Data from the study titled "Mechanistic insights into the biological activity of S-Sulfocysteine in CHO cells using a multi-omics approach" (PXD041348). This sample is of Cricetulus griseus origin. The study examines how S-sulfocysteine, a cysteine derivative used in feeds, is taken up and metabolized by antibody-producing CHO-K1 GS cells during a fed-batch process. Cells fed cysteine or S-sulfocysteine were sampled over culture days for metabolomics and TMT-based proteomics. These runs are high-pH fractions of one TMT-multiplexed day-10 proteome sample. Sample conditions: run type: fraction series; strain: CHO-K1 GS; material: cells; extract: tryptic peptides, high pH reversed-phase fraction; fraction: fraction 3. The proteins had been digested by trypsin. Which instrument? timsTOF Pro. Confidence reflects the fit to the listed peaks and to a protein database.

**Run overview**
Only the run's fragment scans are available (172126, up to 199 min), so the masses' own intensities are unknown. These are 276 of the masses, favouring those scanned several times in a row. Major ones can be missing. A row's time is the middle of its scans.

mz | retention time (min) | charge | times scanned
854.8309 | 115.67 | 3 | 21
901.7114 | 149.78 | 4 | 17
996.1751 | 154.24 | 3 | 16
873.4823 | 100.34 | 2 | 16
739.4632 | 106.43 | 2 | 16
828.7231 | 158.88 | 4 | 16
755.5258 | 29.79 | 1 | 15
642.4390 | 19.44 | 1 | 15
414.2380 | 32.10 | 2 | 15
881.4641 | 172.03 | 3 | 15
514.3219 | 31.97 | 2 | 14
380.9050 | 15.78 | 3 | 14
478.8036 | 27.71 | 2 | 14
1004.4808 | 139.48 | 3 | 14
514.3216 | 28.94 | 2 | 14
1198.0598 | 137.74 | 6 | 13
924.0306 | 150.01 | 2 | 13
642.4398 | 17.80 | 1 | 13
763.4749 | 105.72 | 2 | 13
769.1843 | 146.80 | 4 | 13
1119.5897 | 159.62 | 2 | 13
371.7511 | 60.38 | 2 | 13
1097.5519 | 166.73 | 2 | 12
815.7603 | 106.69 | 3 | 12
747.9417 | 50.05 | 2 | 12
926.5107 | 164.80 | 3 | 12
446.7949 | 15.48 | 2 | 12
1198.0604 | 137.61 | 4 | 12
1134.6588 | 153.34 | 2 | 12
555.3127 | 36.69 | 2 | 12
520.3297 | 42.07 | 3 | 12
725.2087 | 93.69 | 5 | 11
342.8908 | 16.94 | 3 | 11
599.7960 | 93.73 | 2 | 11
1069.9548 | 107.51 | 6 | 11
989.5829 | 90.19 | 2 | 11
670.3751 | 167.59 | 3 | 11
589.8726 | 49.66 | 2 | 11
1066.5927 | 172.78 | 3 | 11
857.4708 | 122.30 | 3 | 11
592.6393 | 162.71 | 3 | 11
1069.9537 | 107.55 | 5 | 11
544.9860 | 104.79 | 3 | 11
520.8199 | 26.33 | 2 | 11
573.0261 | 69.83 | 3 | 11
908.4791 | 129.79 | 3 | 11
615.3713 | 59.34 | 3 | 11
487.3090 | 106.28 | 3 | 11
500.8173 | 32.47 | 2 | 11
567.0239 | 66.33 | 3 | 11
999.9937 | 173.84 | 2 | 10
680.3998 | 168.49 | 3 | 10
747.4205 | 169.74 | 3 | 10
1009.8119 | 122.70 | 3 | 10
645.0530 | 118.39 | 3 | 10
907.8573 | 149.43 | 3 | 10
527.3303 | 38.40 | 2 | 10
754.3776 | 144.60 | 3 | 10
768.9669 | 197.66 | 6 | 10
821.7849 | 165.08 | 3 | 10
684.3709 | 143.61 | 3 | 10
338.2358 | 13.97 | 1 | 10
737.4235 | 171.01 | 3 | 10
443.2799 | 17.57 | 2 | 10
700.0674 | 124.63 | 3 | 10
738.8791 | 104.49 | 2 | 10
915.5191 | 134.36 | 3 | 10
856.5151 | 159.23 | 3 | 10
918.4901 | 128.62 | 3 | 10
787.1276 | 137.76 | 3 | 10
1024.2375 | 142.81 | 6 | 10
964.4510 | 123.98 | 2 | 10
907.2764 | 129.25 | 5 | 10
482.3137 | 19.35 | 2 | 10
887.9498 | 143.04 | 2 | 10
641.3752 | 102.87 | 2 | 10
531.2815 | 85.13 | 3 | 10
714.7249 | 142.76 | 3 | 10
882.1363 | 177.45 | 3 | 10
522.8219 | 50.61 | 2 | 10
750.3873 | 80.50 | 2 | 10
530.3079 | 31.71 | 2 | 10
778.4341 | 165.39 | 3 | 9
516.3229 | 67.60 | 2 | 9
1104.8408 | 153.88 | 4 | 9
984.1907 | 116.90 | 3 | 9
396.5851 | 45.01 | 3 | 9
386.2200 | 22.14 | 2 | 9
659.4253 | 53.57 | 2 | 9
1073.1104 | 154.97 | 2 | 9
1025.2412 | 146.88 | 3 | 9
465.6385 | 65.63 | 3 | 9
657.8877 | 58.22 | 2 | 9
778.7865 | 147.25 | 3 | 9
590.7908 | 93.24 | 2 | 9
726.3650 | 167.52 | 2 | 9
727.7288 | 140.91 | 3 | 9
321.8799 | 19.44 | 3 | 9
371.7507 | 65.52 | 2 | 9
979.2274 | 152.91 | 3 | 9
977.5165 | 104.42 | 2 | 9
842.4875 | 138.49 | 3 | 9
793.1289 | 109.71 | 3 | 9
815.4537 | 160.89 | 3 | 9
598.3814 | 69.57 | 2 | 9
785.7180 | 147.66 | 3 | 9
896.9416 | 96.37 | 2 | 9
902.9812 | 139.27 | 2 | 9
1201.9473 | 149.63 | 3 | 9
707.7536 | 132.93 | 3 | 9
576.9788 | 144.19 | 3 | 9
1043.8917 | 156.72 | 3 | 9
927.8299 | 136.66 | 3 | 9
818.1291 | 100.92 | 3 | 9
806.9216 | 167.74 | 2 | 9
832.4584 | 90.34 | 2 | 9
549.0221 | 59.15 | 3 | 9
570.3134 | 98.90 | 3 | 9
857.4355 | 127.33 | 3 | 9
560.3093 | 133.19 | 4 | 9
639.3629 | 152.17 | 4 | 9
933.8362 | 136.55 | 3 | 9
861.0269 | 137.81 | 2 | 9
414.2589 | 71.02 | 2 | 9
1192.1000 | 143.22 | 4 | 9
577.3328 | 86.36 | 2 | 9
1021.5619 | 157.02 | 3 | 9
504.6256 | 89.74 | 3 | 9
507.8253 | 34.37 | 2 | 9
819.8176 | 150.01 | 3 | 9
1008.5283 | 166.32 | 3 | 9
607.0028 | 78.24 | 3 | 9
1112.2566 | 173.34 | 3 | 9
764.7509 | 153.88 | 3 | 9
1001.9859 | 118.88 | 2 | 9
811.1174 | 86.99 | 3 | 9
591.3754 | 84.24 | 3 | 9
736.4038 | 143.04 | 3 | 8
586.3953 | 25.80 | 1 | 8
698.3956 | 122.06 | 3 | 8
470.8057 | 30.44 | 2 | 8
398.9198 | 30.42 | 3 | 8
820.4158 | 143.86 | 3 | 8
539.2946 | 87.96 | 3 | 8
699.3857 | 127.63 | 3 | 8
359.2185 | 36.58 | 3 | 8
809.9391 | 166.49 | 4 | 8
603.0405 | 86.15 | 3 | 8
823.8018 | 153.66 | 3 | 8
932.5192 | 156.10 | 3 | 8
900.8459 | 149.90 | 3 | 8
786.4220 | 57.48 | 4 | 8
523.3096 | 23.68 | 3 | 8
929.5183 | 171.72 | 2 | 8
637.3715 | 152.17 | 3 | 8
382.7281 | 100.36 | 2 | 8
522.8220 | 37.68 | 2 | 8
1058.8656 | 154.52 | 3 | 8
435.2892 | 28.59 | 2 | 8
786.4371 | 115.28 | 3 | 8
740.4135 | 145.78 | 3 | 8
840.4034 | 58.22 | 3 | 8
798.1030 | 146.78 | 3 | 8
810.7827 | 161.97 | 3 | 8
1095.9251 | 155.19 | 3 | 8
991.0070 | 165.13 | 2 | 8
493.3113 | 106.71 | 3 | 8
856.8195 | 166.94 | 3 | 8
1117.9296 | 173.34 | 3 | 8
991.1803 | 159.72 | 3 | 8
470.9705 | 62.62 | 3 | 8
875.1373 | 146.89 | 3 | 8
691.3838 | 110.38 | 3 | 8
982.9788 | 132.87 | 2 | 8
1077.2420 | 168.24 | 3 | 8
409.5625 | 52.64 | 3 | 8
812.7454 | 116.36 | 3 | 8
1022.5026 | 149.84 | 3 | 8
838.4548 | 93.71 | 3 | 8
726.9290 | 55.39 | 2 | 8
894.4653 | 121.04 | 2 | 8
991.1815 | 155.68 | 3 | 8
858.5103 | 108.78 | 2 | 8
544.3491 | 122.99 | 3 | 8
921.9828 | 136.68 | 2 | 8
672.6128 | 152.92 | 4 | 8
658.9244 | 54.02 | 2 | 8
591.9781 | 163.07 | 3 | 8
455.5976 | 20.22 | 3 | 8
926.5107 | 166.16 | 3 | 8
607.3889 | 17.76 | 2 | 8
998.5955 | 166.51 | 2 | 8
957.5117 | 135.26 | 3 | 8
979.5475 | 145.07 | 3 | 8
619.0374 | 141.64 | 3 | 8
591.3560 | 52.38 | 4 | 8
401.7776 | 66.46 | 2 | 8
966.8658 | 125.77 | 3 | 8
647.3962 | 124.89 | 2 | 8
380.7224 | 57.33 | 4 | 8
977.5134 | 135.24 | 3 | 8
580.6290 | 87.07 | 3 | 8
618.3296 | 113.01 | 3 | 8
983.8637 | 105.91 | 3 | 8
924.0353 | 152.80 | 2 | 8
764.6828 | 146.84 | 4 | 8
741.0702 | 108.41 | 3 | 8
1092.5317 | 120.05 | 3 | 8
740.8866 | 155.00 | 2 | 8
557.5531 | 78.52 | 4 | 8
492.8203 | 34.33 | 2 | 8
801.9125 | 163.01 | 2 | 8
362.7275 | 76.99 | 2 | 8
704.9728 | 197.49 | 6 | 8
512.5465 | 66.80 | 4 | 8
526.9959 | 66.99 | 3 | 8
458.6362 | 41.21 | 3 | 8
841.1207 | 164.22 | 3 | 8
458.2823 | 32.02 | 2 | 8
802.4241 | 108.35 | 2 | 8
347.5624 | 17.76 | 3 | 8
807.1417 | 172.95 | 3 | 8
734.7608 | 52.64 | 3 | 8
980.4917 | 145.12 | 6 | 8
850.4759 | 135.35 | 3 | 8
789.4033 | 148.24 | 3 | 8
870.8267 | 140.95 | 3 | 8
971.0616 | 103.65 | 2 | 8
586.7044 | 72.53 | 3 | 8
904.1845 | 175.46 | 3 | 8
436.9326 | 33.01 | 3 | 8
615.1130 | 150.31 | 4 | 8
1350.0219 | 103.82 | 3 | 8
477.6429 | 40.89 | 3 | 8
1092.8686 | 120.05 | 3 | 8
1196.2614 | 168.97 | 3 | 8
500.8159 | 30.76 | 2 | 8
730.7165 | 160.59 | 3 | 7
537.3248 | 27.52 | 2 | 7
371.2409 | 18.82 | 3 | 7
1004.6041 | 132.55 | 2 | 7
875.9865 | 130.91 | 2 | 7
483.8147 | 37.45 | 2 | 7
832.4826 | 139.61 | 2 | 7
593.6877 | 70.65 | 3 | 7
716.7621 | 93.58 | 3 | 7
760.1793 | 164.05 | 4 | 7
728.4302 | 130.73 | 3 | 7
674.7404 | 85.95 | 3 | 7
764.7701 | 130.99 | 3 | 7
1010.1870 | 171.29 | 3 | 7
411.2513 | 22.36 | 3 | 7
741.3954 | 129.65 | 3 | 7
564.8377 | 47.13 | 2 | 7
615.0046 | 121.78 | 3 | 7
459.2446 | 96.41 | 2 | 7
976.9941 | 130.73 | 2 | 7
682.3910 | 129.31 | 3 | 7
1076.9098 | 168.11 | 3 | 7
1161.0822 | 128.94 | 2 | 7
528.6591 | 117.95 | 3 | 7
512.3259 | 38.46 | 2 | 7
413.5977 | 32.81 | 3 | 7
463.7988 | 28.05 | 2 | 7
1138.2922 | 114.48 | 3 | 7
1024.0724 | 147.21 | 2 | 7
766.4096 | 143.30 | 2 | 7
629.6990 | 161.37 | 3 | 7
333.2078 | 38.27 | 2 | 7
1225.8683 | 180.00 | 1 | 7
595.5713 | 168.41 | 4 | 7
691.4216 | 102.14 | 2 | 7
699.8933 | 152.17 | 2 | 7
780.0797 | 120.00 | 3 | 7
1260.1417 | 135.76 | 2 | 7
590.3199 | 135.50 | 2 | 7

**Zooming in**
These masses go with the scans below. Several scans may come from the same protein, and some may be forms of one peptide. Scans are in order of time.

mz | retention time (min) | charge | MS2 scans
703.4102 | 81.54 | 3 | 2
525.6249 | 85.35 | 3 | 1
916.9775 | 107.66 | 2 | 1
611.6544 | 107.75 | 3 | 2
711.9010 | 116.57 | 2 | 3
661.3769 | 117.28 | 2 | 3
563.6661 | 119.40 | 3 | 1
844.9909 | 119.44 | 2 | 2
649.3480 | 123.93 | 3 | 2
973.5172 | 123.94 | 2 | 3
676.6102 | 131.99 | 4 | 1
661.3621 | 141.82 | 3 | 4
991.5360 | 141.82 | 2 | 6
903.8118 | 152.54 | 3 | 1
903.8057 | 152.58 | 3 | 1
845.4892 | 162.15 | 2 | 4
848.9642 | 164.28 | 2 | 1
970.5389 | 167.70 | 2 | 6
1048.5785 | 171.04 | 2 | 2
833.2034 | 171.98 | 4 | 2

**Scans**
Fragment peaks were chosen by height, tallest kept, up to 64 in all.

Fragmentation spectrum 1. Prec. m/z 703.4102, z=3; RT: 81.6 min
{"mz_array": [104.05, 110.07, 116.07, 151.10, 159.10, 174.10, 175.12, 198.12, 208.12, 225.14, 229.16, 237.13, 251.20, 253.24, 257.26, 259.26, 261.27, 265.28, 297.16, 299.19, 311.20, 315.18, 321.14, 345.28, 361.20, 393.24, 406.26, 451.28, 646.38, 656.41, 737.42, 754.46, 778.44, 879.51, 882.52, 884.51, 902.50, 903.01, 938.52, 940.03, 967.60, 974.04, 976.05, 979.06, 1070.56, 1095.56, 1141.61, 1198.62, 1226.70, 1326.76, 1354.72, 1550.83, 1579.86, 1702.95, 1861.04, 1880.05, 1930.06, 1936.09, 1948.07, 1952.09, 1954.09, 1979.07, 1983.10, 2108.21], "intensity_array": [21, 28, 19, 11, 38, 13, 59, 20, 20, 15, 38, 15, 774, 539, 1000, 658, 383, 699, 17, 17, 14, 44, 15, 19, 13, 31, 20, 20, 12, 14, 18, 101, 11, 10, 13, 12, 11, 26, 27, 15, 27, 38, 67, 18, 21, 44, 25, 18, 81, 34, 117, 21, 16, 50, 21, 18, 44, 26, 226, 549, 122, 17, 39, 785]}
Peak assignments: y1+ +R at 175.12 | y6+ at 754.46 | y7+ +Q at 882.52 | y9+ +GM at 1070.56 | y10+ +A at 1141.61 | y12+ +K(tmtpro)E at 1702.95 | b1+ +(tmtpro)-T at 406.26 | b3+ +K(tmtpro)E at 967.60 | b6+ +AGM at 1226.70 | b9+ +QPQ at 1579.86 | y6-NH3+ at 737.42 | b11-NH3++ at 902.50 | precursor+ at 2108.21 | imm(M) at 104.05
Call: (tmtpro)-TK(tmtpro)EAGMQPQLQIR 90%

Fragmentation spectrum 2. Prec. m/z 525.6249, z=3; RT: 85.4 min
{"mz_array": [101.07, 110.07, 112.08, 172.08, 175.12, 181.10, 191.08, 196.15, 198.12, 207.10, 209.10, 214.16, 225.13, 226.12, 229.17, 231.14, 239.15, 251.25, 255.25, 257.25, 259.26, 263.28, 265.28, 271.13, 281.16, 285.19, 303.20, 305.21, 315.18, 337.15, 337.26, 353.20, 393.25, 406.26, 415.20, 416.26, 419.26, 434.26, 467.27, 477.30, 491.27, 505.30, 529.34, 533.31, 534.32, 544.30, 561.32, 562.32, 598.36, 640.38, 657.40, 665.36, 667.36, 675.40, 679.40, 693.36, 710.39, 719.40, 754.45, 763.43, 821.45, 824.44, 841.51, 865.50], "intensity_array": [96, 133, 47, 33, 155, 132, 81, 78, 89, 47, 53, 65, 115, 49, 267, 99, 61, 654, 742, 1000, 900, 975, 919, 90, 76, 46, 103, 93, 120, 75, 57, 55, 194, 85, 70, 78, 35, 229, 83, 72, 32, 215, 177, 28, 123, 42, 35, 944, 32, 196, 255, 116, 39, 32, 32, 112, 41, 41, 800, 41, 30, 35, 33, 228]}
Compared with scan 1, this peptide measures about 533.36 Da lighter. Shared peaks include that scan's y1+ and y6+. Shifted by that mass: scan 1's b6+ to 693.36 (b4+ here).
Peak assignments: y1+ +R at 175.12 | y3+ +QI at 416.26 | y4+ +L at 529.34 | y5+ +Q at 657.40 | y6+ +P at 754.45 | b1+ +(tmtpro)-E at 434.26 | b2+ +A at 505.30 | b3+ +G at 562.32 | b4+ +M at 693.36 | y5-NH3+ at 640.38 | y7-NH3+ at 865.50 | b3-H2O+ at 544.30 | a1+ at 406.26 | a2+ at 477.30 | a3+ at 534.32 | a4+ at 665.36 | int(QPQL) at 467.27
Call: (tmtpro)-EAGMQPQLQIR 99%

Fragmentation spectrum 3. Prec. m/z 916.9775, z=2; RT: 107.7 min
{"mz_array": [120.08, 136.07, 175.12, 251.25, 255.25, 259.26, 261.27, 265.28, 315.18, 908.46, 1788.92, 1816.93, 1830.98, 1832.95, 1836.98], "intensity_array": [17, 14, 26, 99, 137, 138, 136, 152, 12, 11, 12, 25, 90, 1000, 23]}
Peak assignments: y1+ +R at 175.12 | precursor-NH3++ at 908.46 | precursor+ at 1832.95 | imm(F) at 120.08 | imm(Y) at 136.07
Call: (tmtpro)-NDNTATALSYGVFR 60%

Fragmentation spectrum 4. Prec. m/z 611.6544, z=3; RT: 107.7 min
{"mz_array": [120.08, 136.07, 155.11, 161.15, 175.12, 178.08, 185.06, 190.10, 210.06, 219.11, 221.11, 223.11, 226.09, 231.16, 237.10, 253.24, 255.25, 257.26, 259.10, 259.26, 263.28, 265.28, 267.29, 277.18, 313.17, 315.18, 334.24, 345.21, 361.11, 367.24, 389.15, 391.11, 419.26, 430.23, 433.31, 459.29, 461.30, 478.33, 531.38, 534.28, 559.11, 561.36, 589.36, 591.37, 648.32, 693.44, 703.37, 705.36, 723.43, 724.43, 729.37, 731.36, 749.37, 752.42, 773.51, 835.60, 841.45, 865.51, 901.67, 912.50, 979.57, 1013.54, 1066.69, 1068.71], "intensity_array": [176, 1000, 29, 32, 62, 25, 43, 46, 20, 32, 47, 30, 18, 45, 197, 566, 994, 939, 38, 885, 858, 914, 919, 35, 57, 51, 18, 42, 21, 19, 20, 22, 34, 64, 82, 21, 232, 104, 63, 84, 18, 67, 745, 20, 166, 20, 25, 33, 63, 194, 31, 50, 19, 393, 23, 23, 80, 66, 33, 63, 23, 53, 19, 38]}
Peak assignments: y1+ +R at 175.12 | y7+ at 841.45 | y8+ +A at 912.50 | y9+ +T at 1013.54 | b1+ +(tmtpro)-N at 419.26 | b2+ +D at 534.28 | b3+ +N at 648.32 | b4+ +T at 749.37 | b4-H2O+ at 731.36 | imm(F) at 120.08 | imm(Y) at 136.07
Call: (tmtpro)-NDNTATALSYGVFR 65%

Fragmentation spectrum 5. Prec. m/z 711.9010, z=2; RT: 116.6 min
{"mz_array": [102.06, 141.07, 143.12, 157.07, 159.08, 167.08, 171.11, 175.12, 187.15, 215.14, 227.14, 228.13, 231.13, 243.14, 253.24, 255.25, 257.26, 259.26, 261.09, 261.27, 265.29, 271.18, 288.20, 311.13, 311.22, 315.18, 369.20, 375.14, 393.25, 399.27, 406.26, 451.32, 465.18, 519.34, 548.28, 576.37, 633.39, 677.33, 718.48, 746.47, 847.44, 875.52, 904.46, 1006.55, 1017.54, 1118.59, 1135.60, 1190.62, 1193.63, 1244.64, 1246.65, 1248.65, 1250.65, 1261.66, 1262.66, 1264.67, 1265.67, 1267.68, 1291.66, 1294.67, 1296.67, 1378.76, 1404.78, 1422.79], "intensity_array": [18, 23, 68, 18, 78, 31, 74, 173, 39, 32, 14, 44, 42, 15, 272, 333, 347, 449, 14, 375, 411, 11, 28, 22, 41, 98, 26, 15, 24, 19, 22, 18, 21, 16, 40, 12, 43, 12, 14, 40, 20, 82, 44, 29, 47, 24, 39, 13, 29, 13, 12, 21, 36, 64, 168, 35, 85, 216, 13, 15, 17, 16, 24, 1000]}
Peak assignments: y1+ +R at 175.12 | y2+ +L at 288.20 | y4+ +ME at 548.28 | y5+ +E at 677.33 | y7+ +GL at 847.44 | y8+ +G at 904.46 | y9+ +L at 1017.54 | b1+ +(tmtpro)-T at 406.26 | b2+ +L at 519.34 | b3+ +G at 576.37 | b4+ +G at 633.39 | b5+ +L at 746.47 | b6+ +E at 875.52 | b7+ +M at 1006.55 | b8+ +E at 1135.60 | y2-NH3+ at 271.18 | a5+ at 718.48 | precursor+ at 1422.79 | imm(E) at 102.06
Call: (tmtpro)-TLGGLEMELR 90%

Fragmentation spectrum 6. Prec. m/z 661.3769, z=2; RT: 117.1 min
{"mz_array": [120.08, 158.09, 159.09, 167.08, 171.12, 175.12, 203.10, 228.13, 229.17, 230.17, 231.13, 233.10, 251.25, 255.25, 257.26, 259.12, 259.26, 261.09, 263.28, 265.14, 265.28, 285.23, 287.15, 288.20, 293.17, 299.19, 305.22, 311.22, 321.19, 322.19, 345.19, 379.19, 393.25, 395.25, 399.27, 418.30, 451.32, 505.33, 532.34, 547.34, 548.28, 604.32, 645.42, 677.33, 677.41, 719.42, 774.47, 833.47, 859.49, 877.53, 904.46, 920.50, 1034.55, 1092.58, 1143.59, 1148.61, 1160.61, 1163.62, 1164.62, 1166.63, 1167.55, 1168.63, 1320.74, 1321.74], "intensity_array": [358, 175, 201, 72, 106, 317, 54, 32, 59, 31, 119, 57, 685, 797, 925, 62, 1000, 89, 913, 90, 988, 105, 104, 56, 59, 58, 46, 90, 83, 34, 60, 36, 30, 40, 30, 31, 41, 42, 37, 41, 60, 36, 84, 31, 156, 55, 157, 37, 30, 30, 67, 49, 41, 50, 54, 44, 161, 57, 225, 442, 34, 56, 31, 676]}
Relative to scan 5, this peptide measures about 101.05 Da lighter. Shared peaks include scan 5's y1+, y2+, y4+, y5+ and y8+. Shifted by that mass: that scan's b2+ to 418.30 (b1+ here), b4+ to 532.34 (b3+ here), b5+ to 645.42 (b4+ here), b6+ to 774.47 (b5+ here), b8+ to 1034.55 (b7+ here).
Peak assignments: y1+ +R at 175.12 | y2+ +L at 288.20 | y4+ +ME at 548.28 | y5+ +E at 677.33 | y8+ +GGL at 904.46 | b1+ +(tmtpro)-L at 418.30 | b3+ +GG at 532.34 | b4+ +L at 645.42 | b5+ +E at 774.47 | b7+ +ME at 1034.55 | y1-NH3+ at 158.09 | precursor+ at 1321.74
Call: (tmtpro)-LGGLEMELR 75%

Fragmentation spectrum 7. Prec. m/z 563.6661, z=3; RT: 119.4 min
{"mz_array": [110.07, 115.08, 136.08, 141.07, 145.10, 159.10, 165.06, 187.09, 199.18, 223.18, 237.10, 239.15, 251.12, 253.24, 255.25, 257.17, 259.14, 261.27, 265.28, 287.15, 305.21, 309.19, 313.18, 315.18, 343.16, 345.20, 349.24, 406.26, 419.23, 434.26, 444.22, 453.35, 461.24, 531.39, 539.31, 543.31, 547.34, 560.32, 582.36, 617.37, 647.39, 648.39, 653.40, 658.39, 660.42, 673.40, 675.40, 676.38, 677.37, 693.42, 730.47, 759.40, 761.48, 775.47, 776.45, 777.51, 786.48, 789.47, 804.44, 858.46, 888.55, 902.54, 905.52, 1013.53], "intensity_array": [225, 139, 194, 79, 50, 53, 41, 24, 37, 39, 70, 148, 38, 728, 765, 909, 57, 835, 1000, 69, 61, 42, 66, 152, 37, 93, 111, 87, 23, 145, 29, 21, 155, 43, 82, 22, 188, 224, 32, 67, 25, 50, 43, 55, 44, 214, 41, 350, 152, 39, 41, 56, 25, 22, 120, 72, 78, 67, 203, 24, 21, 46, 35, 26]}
Peak assignments: y5+ at 461.24 | y6+ +V at 560.32 | y7+ +L at 673.40 | y8+ +I at 786.48 | b1+ +(tmtpro)-E at 434.26 | b2+ +I at 547.34 | b3+ +E at 676.38 | b4+ +Q at 804.44 | y5-NH3+ at 444.22 | a1+ at 406.26 | a3+ at 648.39 | a4+ at 776.45 | tag ion at 305.21
Call: (tmtpro)-EIEQVILVGGATR 99%

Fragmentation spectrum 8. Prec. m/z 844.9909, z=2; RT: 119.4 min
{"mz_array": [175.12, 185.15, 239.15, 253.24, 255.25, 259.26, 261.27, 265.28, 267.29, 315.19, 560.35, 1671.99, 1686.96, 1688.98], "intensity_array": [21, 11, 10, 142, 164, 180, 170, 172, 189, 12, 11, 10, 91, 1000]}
Peak assignments: precursor+ at 1688.98
Call: (tmtpro)-EIEQVILVGGATR 60%

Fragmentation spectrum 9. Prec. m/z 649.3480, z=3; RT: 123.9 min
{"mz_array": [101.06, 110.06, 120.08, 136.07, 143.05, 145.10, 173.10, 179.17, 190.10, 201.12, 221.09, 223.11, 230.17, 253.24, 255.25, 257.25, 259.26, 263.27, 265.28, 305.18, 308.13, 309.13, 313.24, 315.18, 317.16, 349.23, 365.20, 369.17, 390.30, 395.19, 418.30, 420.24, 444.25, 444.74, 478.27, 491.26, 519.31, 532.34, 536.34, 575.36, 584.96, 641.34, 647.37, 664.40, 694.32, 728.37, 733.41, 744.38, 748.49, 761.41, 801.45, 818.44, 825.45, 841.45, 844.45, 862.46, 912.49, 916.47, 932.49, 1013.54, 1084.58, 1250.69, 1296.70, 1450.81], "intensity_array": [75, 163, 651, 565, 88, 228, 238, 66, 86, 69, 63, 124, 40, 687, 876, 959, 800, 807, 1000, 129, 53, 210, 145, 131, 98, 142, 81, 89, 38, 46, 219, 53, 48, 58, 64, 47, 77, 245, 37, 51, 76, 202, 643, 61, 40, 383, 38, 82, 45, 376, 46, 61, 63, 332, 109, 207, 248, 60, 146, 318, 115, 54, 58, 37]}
Peak assignments: y4+ at 478.27 | y5+ +Y at 641.34 | y6+ +S at 728.37 | y7+ +L at 841.45 | y8+ +A at 912.49 | y9+ +T at 1013.54 | y10+ +A at 1084.58 | b1+ +(tmtpro)-I at 418.30 | b2+ +N at 532.34 | b3+ +D at 647.37 | b4+ +N at 761.41 | b5+ +T at 862.46 | b4-NH3+ at 744.38 | b5-H2O+ at 844.45 | b6-NH3+ at 916.47 | a1+ at 390.30 | a4+ at 733.41 | int(SYG) at 308.13 | imm(F) at 120.08 | imm(Y) at 136.07
Call: (tmtpro)-INDNTATALSYGVFR 99%

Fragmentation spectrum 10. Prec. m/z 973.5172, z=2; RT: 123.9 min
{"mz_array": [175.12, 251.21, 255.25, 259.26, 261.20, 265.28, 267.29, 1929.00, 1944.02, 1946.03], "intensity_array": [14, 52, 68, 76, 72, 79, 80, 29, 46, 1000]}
Peak assignments: y1+ +R at 175.12 | precursor+ at 1946.03
Call: (tmtpro)-INDNTATALSYGVFR 60%

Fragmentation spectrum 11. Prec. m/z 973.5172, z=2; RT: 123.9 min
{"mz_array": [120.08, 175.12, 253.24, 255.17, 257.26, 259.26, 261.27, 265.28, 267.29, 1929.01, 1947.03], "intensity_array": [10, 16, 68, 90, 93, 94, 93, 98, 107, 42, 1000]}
Peak assignments: y1+ +R at 175.12 | imm(F) at 120.08
Call: (tmtpro)-INDNTATALSYGVFR 60%

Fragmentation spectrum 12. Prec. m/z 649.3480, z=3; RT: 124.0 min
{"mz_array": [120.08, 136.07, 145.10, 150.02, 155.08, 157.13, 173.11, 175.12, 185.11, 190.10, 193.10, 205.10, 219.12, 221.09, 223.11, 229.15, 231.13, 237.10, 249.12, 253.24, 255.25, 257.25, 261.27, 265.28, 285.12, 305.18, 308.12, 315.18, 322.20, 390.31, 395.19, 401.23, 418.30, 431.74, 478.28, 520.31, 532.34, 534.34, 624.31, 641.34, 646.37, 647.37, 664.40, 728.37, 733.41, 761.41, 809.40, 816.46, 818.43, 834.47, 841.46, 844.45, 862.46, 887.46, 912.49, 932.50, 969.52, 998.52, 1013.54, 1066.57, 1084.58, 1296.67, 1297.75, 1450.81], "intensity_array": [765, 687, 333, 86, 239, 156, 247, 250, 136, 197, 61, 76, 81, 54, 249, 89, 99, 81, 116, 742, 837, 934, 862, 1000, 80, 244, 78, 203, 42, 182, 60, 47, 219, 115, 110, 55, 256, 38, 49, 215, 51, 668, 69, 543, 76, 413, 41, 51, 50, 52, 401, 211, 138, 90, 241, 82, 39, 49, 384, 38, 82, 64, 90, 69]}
The same precursor as scan 9 and at about the same time. The peaks in common include scan 9's b5+, y4+, y5+, y6+, y7+, y8+, y9+ and y10+.
Peak assignments: y1+ +R at 175.12 | y4+ +GVF at 478.28 | y5+ +Y at 641.34 | y6+ +S at 728.37 | y7+ +L at 841.46 | y8+ +A at 912.49 | y9+ +T at 1013.54 | y10+ +A at 1084.58 | b1+ +(tmtpro)-I at 418.30 | b2+ +N at 532.34 | b3+ +D at 647.37 | b4+ +N at 761.41 | b5+ +T at 862.46 | y5-NH3+ at 624.31 | y10-H2O+ at 1066.57 | b5-H2O+ at 844.45 | a1+ at 390.31 | a4+ at 733.41 | a5+ at 834.47 | int(SYG) at 308.12 | imm(F) at 120.08
Call: (tmtpro)-INDNTATALSYGVFR 99%

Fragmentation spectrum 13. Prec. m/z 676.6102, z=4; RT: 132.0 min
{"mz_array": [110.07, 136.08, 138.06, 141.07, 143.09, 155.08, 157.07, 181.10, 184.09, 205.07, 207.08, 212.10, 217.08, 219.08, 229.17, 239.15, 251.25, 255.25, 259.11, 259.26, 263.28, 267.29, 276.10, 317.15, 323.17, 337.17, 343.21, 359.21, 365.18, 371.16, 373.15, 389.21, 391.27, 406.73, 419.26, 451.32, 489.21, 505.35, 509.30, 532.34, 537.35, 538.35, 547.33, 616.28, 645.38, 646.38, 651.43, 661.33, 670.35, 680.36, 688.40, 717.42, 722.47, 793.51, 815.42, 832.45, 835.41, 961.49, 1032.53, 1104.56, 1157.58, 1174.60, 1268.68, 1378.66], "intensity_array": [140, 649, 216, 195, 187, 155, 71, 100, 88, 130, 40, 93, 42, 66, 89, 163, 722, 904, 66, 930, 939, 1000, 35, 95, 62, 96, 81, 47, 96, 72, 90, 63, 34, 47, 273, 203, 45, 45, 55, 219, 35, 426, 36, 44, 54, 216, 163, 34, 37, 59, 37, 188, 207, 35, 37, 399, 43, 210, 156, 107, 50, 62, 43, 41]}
Peak assignments: y1+ +K(tmtpro) at 451.32 | y2+ +S at 538.35 | y3+ +L at 651.43 | y4+ +A at 722.47 | y5+ +A at 793.51 | b1+ +(tmtpro)-N at 419.26 | b2+ +I at 532.34 | b3+ +N at 646.38 | b4+ +A at 717.42 | b5+ +D at 832.45 | b6+ +E at 961.49 | b7+ +A at 1032.53 | b9+ +AA at 1174.60 | b11+ +M(ox)G at 1378.66 | b5-NH3+ at 815.42 | b9-NH3+ at 1157.58 | a1+ at 391.27 | int(AM(ox)G) at 276.10 | imm(Y) at 136.08
Call: (tmtpro)-NINADEAAAM(ox)GAVYQAAALSK(tmtpro) 99%

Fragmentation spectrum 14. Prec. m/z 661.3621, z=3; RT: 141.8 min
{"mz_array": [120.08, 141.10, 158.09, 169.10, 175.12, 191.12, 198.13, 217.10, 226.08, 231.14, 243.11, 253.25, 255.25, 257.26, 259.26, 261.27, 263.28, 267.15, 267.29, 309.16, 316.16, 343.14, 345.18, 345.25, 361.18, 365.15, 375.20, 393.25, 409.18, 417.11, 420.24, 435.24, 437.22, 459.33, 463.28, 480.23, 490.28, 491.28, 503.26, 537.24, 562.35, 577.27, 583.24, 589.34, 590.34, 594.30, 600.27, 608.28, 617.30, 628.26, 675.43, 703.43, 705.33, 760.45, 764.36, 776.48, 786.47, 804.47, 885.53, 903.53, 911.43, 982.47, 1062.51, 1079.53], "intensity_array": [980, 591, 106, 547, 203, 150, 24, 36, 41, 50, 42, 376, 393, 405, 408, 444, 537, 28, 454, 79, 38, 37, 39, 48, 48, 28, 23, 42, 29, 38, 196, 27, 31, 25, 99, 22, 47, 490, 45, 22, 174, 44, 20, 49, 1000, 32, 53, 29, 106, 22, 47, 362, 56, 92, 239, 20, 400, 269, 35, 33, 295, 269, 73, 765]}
Peak assignments: y1+ +R at 175.12 | y3+ +AE at 375.20 | y4+ +Q at 503.26 | y5+ +N at 617.30 | y5++ at 309.16 | y6+ +F at 764.36 | y7+ +F at 911.43 | y8+ +A at 982.47 | y9+ +P at 1079.53 | b1+ +(tmtpro)-D at 420.24 | b2+ +A at 491.28 | b3+ +V at 590.34 | b4+ +I at 703.43 | b5+ +T at 804.47 | b6+ +V at 903.53 | y1-NH3+ at 158.09 | y5-NH3+ at 600.27 | y9-NH3+ at 1062.51 | b5-H2O+ at 786.47 | b6-H2O+ at 885.53 | a2+ at 463.28 | a3+ at 562.35 | a4+ at 675.43 | a5+ at 776.48 | int(NQ) at 243.11 | int(PAF) at 316.16 | int(FFNQ) at 537.24 | int(PAFFN) at 577.27 | int(PAFFNQ) at 705.33 | imm(F) at 120.08
Call: (tmtpro)-DAVITVPAFFNQAER 99%

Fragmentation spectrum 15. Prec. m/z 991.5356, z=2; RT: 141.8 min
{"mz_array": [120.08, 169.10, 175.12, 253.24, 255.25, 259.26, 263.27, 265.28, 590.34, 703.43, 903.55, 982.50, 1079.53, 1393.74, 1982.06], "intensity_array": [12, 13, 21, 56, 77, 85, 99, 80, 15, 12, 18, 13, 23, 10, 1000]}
The same neutral mass as scan 14, in a different charge state and at about the same time. Shared peaks include scan 14's b3+, b4+, b6+, y1+ and y9+.
Peak assignments: y1+ +R at 175.12 | y9+ at 1079.53 | b3+ +(tmtpro)-DAV at 590.34 | b4+ +I at 703.43 | b6+ +TV at 903.55 | precursor+ at 1982.06 | imm(F) at 120.08
Call: (tmtpro)-DAVITVPAFFNQAER 90%

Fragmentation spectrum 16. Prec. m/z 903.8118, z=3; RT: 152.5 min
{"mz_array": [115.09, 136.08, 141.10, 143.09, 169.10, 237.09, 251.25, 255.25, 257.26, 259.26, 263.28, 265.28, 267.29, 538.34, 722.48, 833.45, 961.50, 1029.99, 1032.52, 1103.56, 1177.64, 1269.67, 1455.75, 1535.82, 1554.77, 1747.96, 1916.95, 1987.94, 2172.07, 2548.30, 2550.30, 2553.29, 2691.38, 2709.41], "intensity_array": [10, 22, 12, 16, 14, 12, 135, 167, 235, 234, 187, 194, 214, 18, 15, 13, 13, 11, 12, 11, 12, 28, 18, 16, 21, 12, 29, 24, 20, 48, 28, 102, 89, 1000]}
Peak assignments: -
Call: no peptide assigned

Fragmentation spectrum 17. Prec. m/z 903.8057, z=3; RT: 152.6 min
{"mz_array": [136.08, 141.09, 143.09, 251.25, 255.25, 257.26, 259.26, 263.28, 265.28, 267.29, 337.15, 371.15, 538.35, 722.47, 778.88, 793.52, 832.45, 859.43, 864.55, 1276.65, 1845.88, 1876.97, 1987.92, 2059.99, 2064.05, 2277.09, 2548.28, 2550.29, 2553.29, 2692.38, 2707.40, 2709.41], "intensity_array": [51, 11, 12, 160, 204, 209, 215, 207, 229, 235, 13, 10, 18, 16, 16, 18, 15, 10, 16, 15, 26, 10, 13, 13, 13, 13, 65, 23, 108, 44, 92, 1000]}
Peak assignments: y2+ +SK(tmtpro) at 538.35 | y4+ +AL at 722.47 | y5+ +A at 793.52 | y6+ +A at 864.55 | y18+ at 2064.05 | b5+ at 832.45 | b15+ at 1845.88 | precursor+ at 2709.41 | imm(Y) at 136.08
Call: (tmtpro)-NINADEAAAMGAVYQAAALSK(tmtpro), carrying a sodium ion in place of a proton (+21.982 Da) at an undetermined site 40%

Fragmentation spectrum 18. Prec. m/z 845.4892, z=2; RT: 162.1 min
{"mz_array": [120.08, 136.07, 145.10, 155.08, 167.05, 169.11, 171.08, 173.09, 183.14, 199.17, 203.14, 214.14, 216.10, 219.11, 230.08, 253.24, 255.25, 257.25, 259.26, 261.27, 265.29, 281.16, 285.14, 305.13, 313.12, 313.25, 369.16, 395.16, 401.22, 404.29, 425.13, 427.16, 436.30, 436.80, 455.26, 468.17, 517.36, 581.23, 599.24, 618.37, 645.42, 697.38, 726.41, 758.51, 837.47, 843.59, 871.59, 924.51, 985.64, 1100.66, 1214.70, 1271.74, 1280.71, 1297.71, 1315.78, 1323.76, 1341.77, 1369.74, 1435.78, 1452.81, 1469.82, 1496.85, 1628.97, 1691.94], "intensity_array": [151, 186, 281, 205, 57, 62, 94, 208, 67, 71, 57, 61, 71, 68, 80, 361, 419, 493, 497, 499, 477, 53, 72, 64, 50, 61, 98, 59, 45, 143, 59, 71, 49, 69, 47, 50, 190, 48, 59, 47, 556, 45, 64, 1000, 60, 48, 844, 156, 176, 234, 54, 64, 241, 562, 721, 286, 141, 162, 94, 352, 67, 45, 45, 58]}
Peak assignments: y2+ +AL at 203.14 | b1+ +(tmtpro)-V at 404.29 | b2+ +L at 517.36 | b3+ +Q at 645.42 | b4+ +L at 758.51 | b5+ +I at 871.59 | b6+ +N at 985.64 | b7+ +D at 1100.66 | b8+ +N at 1214.70 | b10-NH3+ at 1369.74 | b11-H2O+ at 1469.82 | a5+ at 843.59
Call: (tmtpro)-VLQLINDNTATAL 99%

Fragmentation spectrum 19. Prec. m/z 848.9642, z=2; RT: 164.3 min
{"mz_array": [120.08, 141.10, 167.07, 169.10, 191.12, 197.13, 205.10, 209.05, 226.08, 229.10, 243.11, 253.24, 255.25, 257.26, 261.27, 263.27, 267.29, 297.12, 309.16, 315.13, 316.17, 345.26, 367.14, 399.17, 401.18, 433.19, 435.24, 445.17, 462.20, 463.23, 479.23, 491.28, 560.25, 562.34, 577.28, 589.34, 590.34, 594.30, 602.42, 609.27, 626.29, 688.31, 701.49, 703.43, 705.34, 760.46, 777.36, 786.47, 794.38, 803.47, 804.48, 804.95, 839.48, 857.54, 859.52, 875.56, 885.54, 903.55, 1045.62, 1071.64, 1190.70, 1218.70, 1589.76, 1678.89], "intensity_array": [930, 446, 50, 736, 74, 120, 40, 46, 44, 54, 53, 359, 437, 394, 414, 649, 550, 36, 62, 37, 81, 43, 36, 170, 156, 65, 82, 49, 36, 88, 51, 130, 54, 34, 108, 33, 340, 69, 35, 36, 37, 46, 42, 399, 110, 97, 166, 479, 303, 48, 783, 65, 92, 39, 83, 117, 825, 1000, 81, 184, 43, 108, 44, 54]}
Compared with scan 15, the neutral mass is about 285.14 Da lighter. Shared peaks include scan 15's b3+, b4+ and b6+. Moved by the same mass: scan 15's y9+ to 794.38 (y7+ here).
Peak assignments: y4+ at 479.23 | y5+ +F at 626.29 | y7+ +PA at 794.38 | b2+ +(tmtpro)-DA at 491.28 | b3+ +V at 590.34 | b4+ +I at 703.43 | b5+ +T at 804.48 | b6+ +V at 903.55 | b8+ +PA at 1071.64 | b9+ +F at 1218.70 | y3-NH3+ at 315.13 | y4-NH3+ at 462.20 | y5-NH3+ at 609.27 | y7-NH3+ at 777.36 | b5-H2O+ at 786.47 | b6-H2O+ at 885.54 | int(PA-CO) at 141.10 | int(PA) at 169.10 | int(VP) at 197.13 | int(NQ) at 243.11 | int(PAF) at 316.17 | int(PAFF) at 463.23 | int(PAFFN) at 577.28 | int(PAFFNQ) at 705.34 | imm(F) at 120.08
Call: (tmtpro)-DAVITVPAFFNQA 99%

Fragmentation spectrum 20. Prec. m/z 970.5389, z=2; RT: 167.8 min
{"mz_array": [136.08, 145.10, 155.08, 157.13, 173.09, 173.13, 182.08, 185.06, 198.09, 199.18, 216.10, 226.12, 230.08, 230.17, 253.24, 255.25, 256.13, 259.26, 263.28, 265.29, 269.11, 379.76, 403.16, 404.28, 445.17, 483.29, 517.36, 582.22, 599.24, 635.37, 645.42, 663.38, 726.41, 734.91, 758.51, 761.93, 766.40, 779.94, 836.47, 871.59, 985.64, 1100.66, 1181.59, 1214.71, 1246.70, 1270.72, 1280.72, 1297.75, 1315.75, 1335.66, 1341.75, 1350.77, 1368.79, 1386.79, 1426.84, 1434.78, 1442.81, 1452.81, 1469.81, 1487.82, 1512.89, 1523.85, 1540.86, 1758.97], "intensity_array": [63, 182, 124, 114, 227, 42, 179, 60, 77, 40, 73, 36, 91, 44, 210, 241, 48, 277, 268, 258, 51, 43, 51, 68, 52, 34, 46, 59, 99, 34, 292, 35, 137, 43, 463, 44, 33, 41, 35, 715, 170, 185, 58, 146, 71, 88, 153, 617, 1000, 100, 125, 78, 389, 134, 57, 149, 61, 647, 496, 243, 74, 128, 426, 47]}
Relative to scan 18, the neutral mass is about 250.10 Da heavier. The peaks in common include that scan's b1+, b2+, b3+, b4+, b5+, b6+, b7+ and b8+.
Peak assignments: y1+ +Y at 182.08 | y2+ +S at 269.11 | b1+ +(tmtpro)-V at 404.28 | b2+ +L at 517.36 | b3+ +Q at 645.42 | b4+ +L at 758.51 | b5+ +I at 871.59 | b6+ +N at 985.64 | b7+ +D at 1100.66 | b8+ +N at 1214.71 | b9+ +T at 1315.75 | b10+ +A at 1386.79 | b11+ +T at 1487.82 | b14+ +ALS at 1758.97 | b9-H2O+ at 1297.75 | b10-H2O+ at 1368.79 | b11-H2O+ at 1469.81 | b12-H2O+ at 1540.86 | int(TA-CO) at 145.10 | int(TA) at 173.09 | int(NT-H2O) at 198.09 | int(NT) at 216.10 | int(ND) at 230.08 | int(NDNT) at 445.17 | imm(Y) at 136.08
Call: (tmtpro)-VLQLINDNTATALSY 99%

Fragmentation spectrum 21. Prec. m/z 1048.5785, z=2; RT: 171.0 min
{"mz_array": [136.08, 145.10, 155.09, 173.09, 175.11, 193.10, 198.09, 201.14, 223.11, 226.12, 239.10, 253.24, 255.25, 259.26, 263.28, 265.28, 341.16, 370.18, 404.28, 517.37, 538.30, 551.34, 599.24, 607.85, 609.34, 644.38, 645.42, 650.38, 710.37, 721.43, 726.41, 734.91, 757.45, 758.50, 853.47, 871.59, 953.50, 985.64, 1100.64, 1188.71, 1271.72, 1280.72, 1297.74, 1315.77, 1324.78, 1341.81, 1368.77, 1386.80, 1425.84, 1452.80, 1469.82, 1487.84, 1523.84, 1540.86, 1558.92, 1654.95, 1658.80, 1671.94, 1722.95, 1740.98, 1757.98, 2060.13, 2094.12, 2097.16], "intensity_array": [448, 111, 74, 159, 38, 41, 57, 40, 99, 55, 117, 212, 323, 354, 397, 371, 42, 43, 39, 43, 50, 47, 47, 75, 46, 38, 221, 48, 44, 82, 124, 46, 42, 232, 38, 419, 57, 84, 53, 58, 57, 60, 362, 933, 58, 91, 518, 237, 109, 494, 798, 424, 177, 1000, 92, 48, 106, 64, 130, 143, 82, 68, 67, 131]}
Relative to scan 20, the neutral mass is about 156.08 Da heavier. Recurring here: that scan's b2+, b3+, b4+, b5+, b6+, b9+, b10+ and b11+.
Peak assignments: y2+ +GV at 175.11 | y7+ at 710.37 | b1+ +(tmtpro)-V at 404.28 | b2+ +L at 517.37 | b3+ +Q at 645.42 | b4+ +L at 758.50 | b5+ +I at 871.59 | b6+ +N at 985.64 | b9+ +DNT at 1315.77 | b10+ +A at 1386.80 | b11+ +T at 1487.84 | b13+ +AL at 1671.94 | b9-H2O+ at 1297.74 | b10-H2O+ at 1368.77 | b11-H2O+ at 1469.82 | b12-H2O+ at 1540.86 | b13-NH3+ at 1654.95 | b14-H2O+ at 1740.98 | imm(Y) at 136.08
Call: (tmtpro)-VLQLINDNTATALSYGV 99%

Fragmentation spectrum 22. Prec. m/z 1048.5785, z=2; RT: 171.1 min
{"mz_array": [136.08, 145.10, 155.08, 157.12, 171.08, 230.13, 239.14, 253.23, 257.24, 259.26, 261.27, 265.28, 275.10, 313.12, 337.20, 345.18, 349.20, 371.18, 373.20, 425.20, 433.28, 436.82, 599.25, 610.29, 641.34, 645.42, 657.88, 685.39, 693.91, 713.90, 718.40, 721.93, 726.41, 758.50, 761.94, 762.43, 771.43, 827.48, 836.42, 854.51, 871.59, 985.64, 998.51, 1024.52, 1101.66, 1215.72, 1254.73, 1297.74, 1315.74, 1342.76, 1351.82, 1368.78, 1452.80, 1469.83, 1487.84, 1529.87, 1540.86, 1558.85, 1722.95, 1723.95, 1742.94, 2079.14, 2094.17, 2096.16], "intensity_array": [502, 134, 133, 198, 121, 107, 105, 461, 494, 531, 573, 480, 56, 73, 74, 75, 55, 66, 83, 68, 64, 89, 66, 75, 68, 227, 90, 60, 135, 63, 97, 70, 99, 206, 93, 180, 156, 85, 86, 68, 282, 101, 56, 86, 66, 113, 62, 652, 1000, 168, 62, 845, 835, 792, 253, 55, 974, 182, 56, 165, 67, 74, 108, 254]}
The same precursor as scan 21 and at about the same time. Recurring here: that scan's b3+, b4+, b5+, b6+, b9+ and b11+.
Peak assignments: y4+ at 425.20 | b3+ +(tmtpro)-VLQ at 645.42 | b4+ +L at 758.50 | b5+ +I at 871.59 | b6+ +N at 985.64 | b9+ +DNT at 1315.74 | b11+ +AT at 1487.84 | b12+ +A at 1558.85 | b9-H2O+ at 1297.74 | b10-H2O+ at 1368.78 | b11-H2O+ at 1469.83 | b12-H2O+ at 1540.86 | imm(Y) at 136.08
Call: (tmtpro)-VLQLINDNTATALSYGV 99%

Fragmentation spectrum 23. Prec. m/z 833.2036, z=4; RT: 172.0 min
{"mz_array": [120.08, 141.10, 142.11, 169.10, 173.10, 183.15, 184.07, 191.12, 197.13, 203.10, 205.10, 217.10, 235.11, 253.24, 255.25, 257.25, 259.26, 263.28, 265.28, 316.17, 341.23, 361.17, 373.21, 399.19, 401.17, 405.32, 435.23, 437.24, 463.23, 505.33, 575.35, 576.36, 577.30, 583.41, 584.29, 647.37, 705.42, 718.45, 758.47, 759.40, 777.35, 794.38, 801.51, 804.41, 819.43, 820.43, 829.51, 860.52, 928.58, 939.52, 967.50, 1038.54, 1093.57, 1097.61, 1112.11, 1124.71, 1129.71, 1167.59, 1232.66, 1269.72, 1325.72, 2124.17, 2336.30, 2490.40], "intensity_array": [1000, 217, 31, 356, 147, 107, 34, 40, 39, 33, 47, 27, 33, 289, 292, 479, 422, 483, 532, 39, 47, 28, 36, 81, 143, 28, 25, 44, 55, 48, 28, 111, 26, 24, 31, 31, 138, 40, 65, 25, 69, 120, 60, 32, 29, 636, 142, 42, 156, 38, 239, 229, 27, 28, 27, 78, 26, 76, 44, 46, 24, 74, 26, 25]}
Against scan 19, this peptide measures about 1632.87 Da heavier. Recurring here: scan 19's y7+. Shifted by that mass: that scan's b2+ to 2124.17 (b14+ here), b4+ to 2336.30 (b16+ here).
Peak assignments: y7+ at 794.38 | b2+ +(tmtpro)-SL at 505.33 | b3+ +A at 576.36 | b4+ +E at 705.42 | b5+ +D at 820.43 | b6+ +F at 967.50 | b7+ +A at 1038.54 | b8+ +E at 1167.59 | b14+ at 2124.17 | b15++ +V at 1112.11 | b16+ +I at 2336.30 | y7-NH3+ at 777.35 | int(PAF) at 316.17 | int(PAFF) at 463.23 | int(K(tmtpro)DAV) at 718.45 | int(PIK(tmtpro)D) at 758.47 | int(PIK(tmtpro)DA) at 829.51 | int(PIK(tmtpro)DAV) at 928.58 | imm(F) at 120.08
Call: (tmtpro)-SLAEDFAEQPIK(tmtpro)DAVITVPAFFNQA 90%

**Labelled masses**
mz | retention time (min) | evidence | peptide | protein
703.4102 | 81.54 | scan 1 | (tmtpro)-TK(tmtpro)EAGMQPQLQIR | HYOU1
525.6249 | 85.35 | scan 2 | (tmtpro)-EAGMQPQLQIR | HYOU1
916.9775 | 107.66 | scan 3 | (tmtpro)-NDNTATALSYGVFR (uncertain) | HYOU1, if the peptide is right
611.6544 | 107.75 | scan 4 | (tmtpro)-NDNTATALSYGVFR (uncertain) | HYOU1, if the peptide is right
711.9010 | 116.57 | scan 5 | (tmtpro)-TLGGLEMELR | HYOU1
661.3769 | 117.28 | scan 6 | (tmtpro)-LGGLEMELR (uncertain) | HYOU1, if the peptide is right
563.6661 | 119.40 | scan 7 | (tmtpro)-EIEQVILVGGATR | HYOU1
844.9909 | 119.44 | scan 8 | (tmtpro)-EIEQVILVGGATR (uncertain) | HYOU1, if the peptide is right
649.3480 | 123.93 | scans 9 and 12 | (tmtpro)-INDNTATALSYGVFR | HYOU1
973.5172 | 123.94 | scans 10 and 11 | (tmtpro)-INDNTATALSYGVFR (uncertain) | HYOU1, if the peptide is right
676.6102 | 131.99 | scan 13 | (tmtpro)-NINADEAAAM(ox)GAVYQAAALSK(tmtpro) | HYOU1
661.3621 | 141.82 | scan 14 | (tmtpro)-DAVITVPAFFNQAER | HYOU1
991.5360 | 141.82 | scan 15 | (tmtpro)-DAVITVPAFFNQAER | HYOU1
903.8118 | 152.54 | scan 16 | not assigned | -
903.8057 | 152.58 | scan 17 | (tmtpro)-NINADEAAAMGAVYQAAALSK(tmtpro) + a sodium ion in place of a proton (+21.982 Da) (site open) (only a guess) | HYOU1, if the peptide is right
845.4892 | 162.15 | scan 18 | (tmtpro)-VLQLINDNTATAL | HYOU1
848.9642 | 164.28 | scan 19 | (tmtpro)-DAVITVPAFFNQA | HYOU1
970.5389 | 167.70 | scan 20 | (tmtpro)-VLQLINDNTATALSY | HYOU1
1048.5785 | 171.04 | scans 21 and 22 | (tmtpro)-VLQLINDNTATALSYGV | HYOU1
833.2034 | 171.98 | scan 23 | (tmtpro)-SLAEDFAEQPIK(tmtpro)DAVITVPAFFNQA | HYOU1

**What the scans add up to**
- Scans 1, 2, 5, 7, 9, 12, 13, 14, 15, 18, 19, 20, 21, 22 and 23: 12 peptides of Hypoxia up-regulated protein 1 (HYOU1, Q60432). These scans cover residues 159-185, 199-217, 250-262, 269-278, 376-388 and 408-428 of its 999 residues. Scans 3, 4, 6, 8, 10, 11 and 17 may belong here too.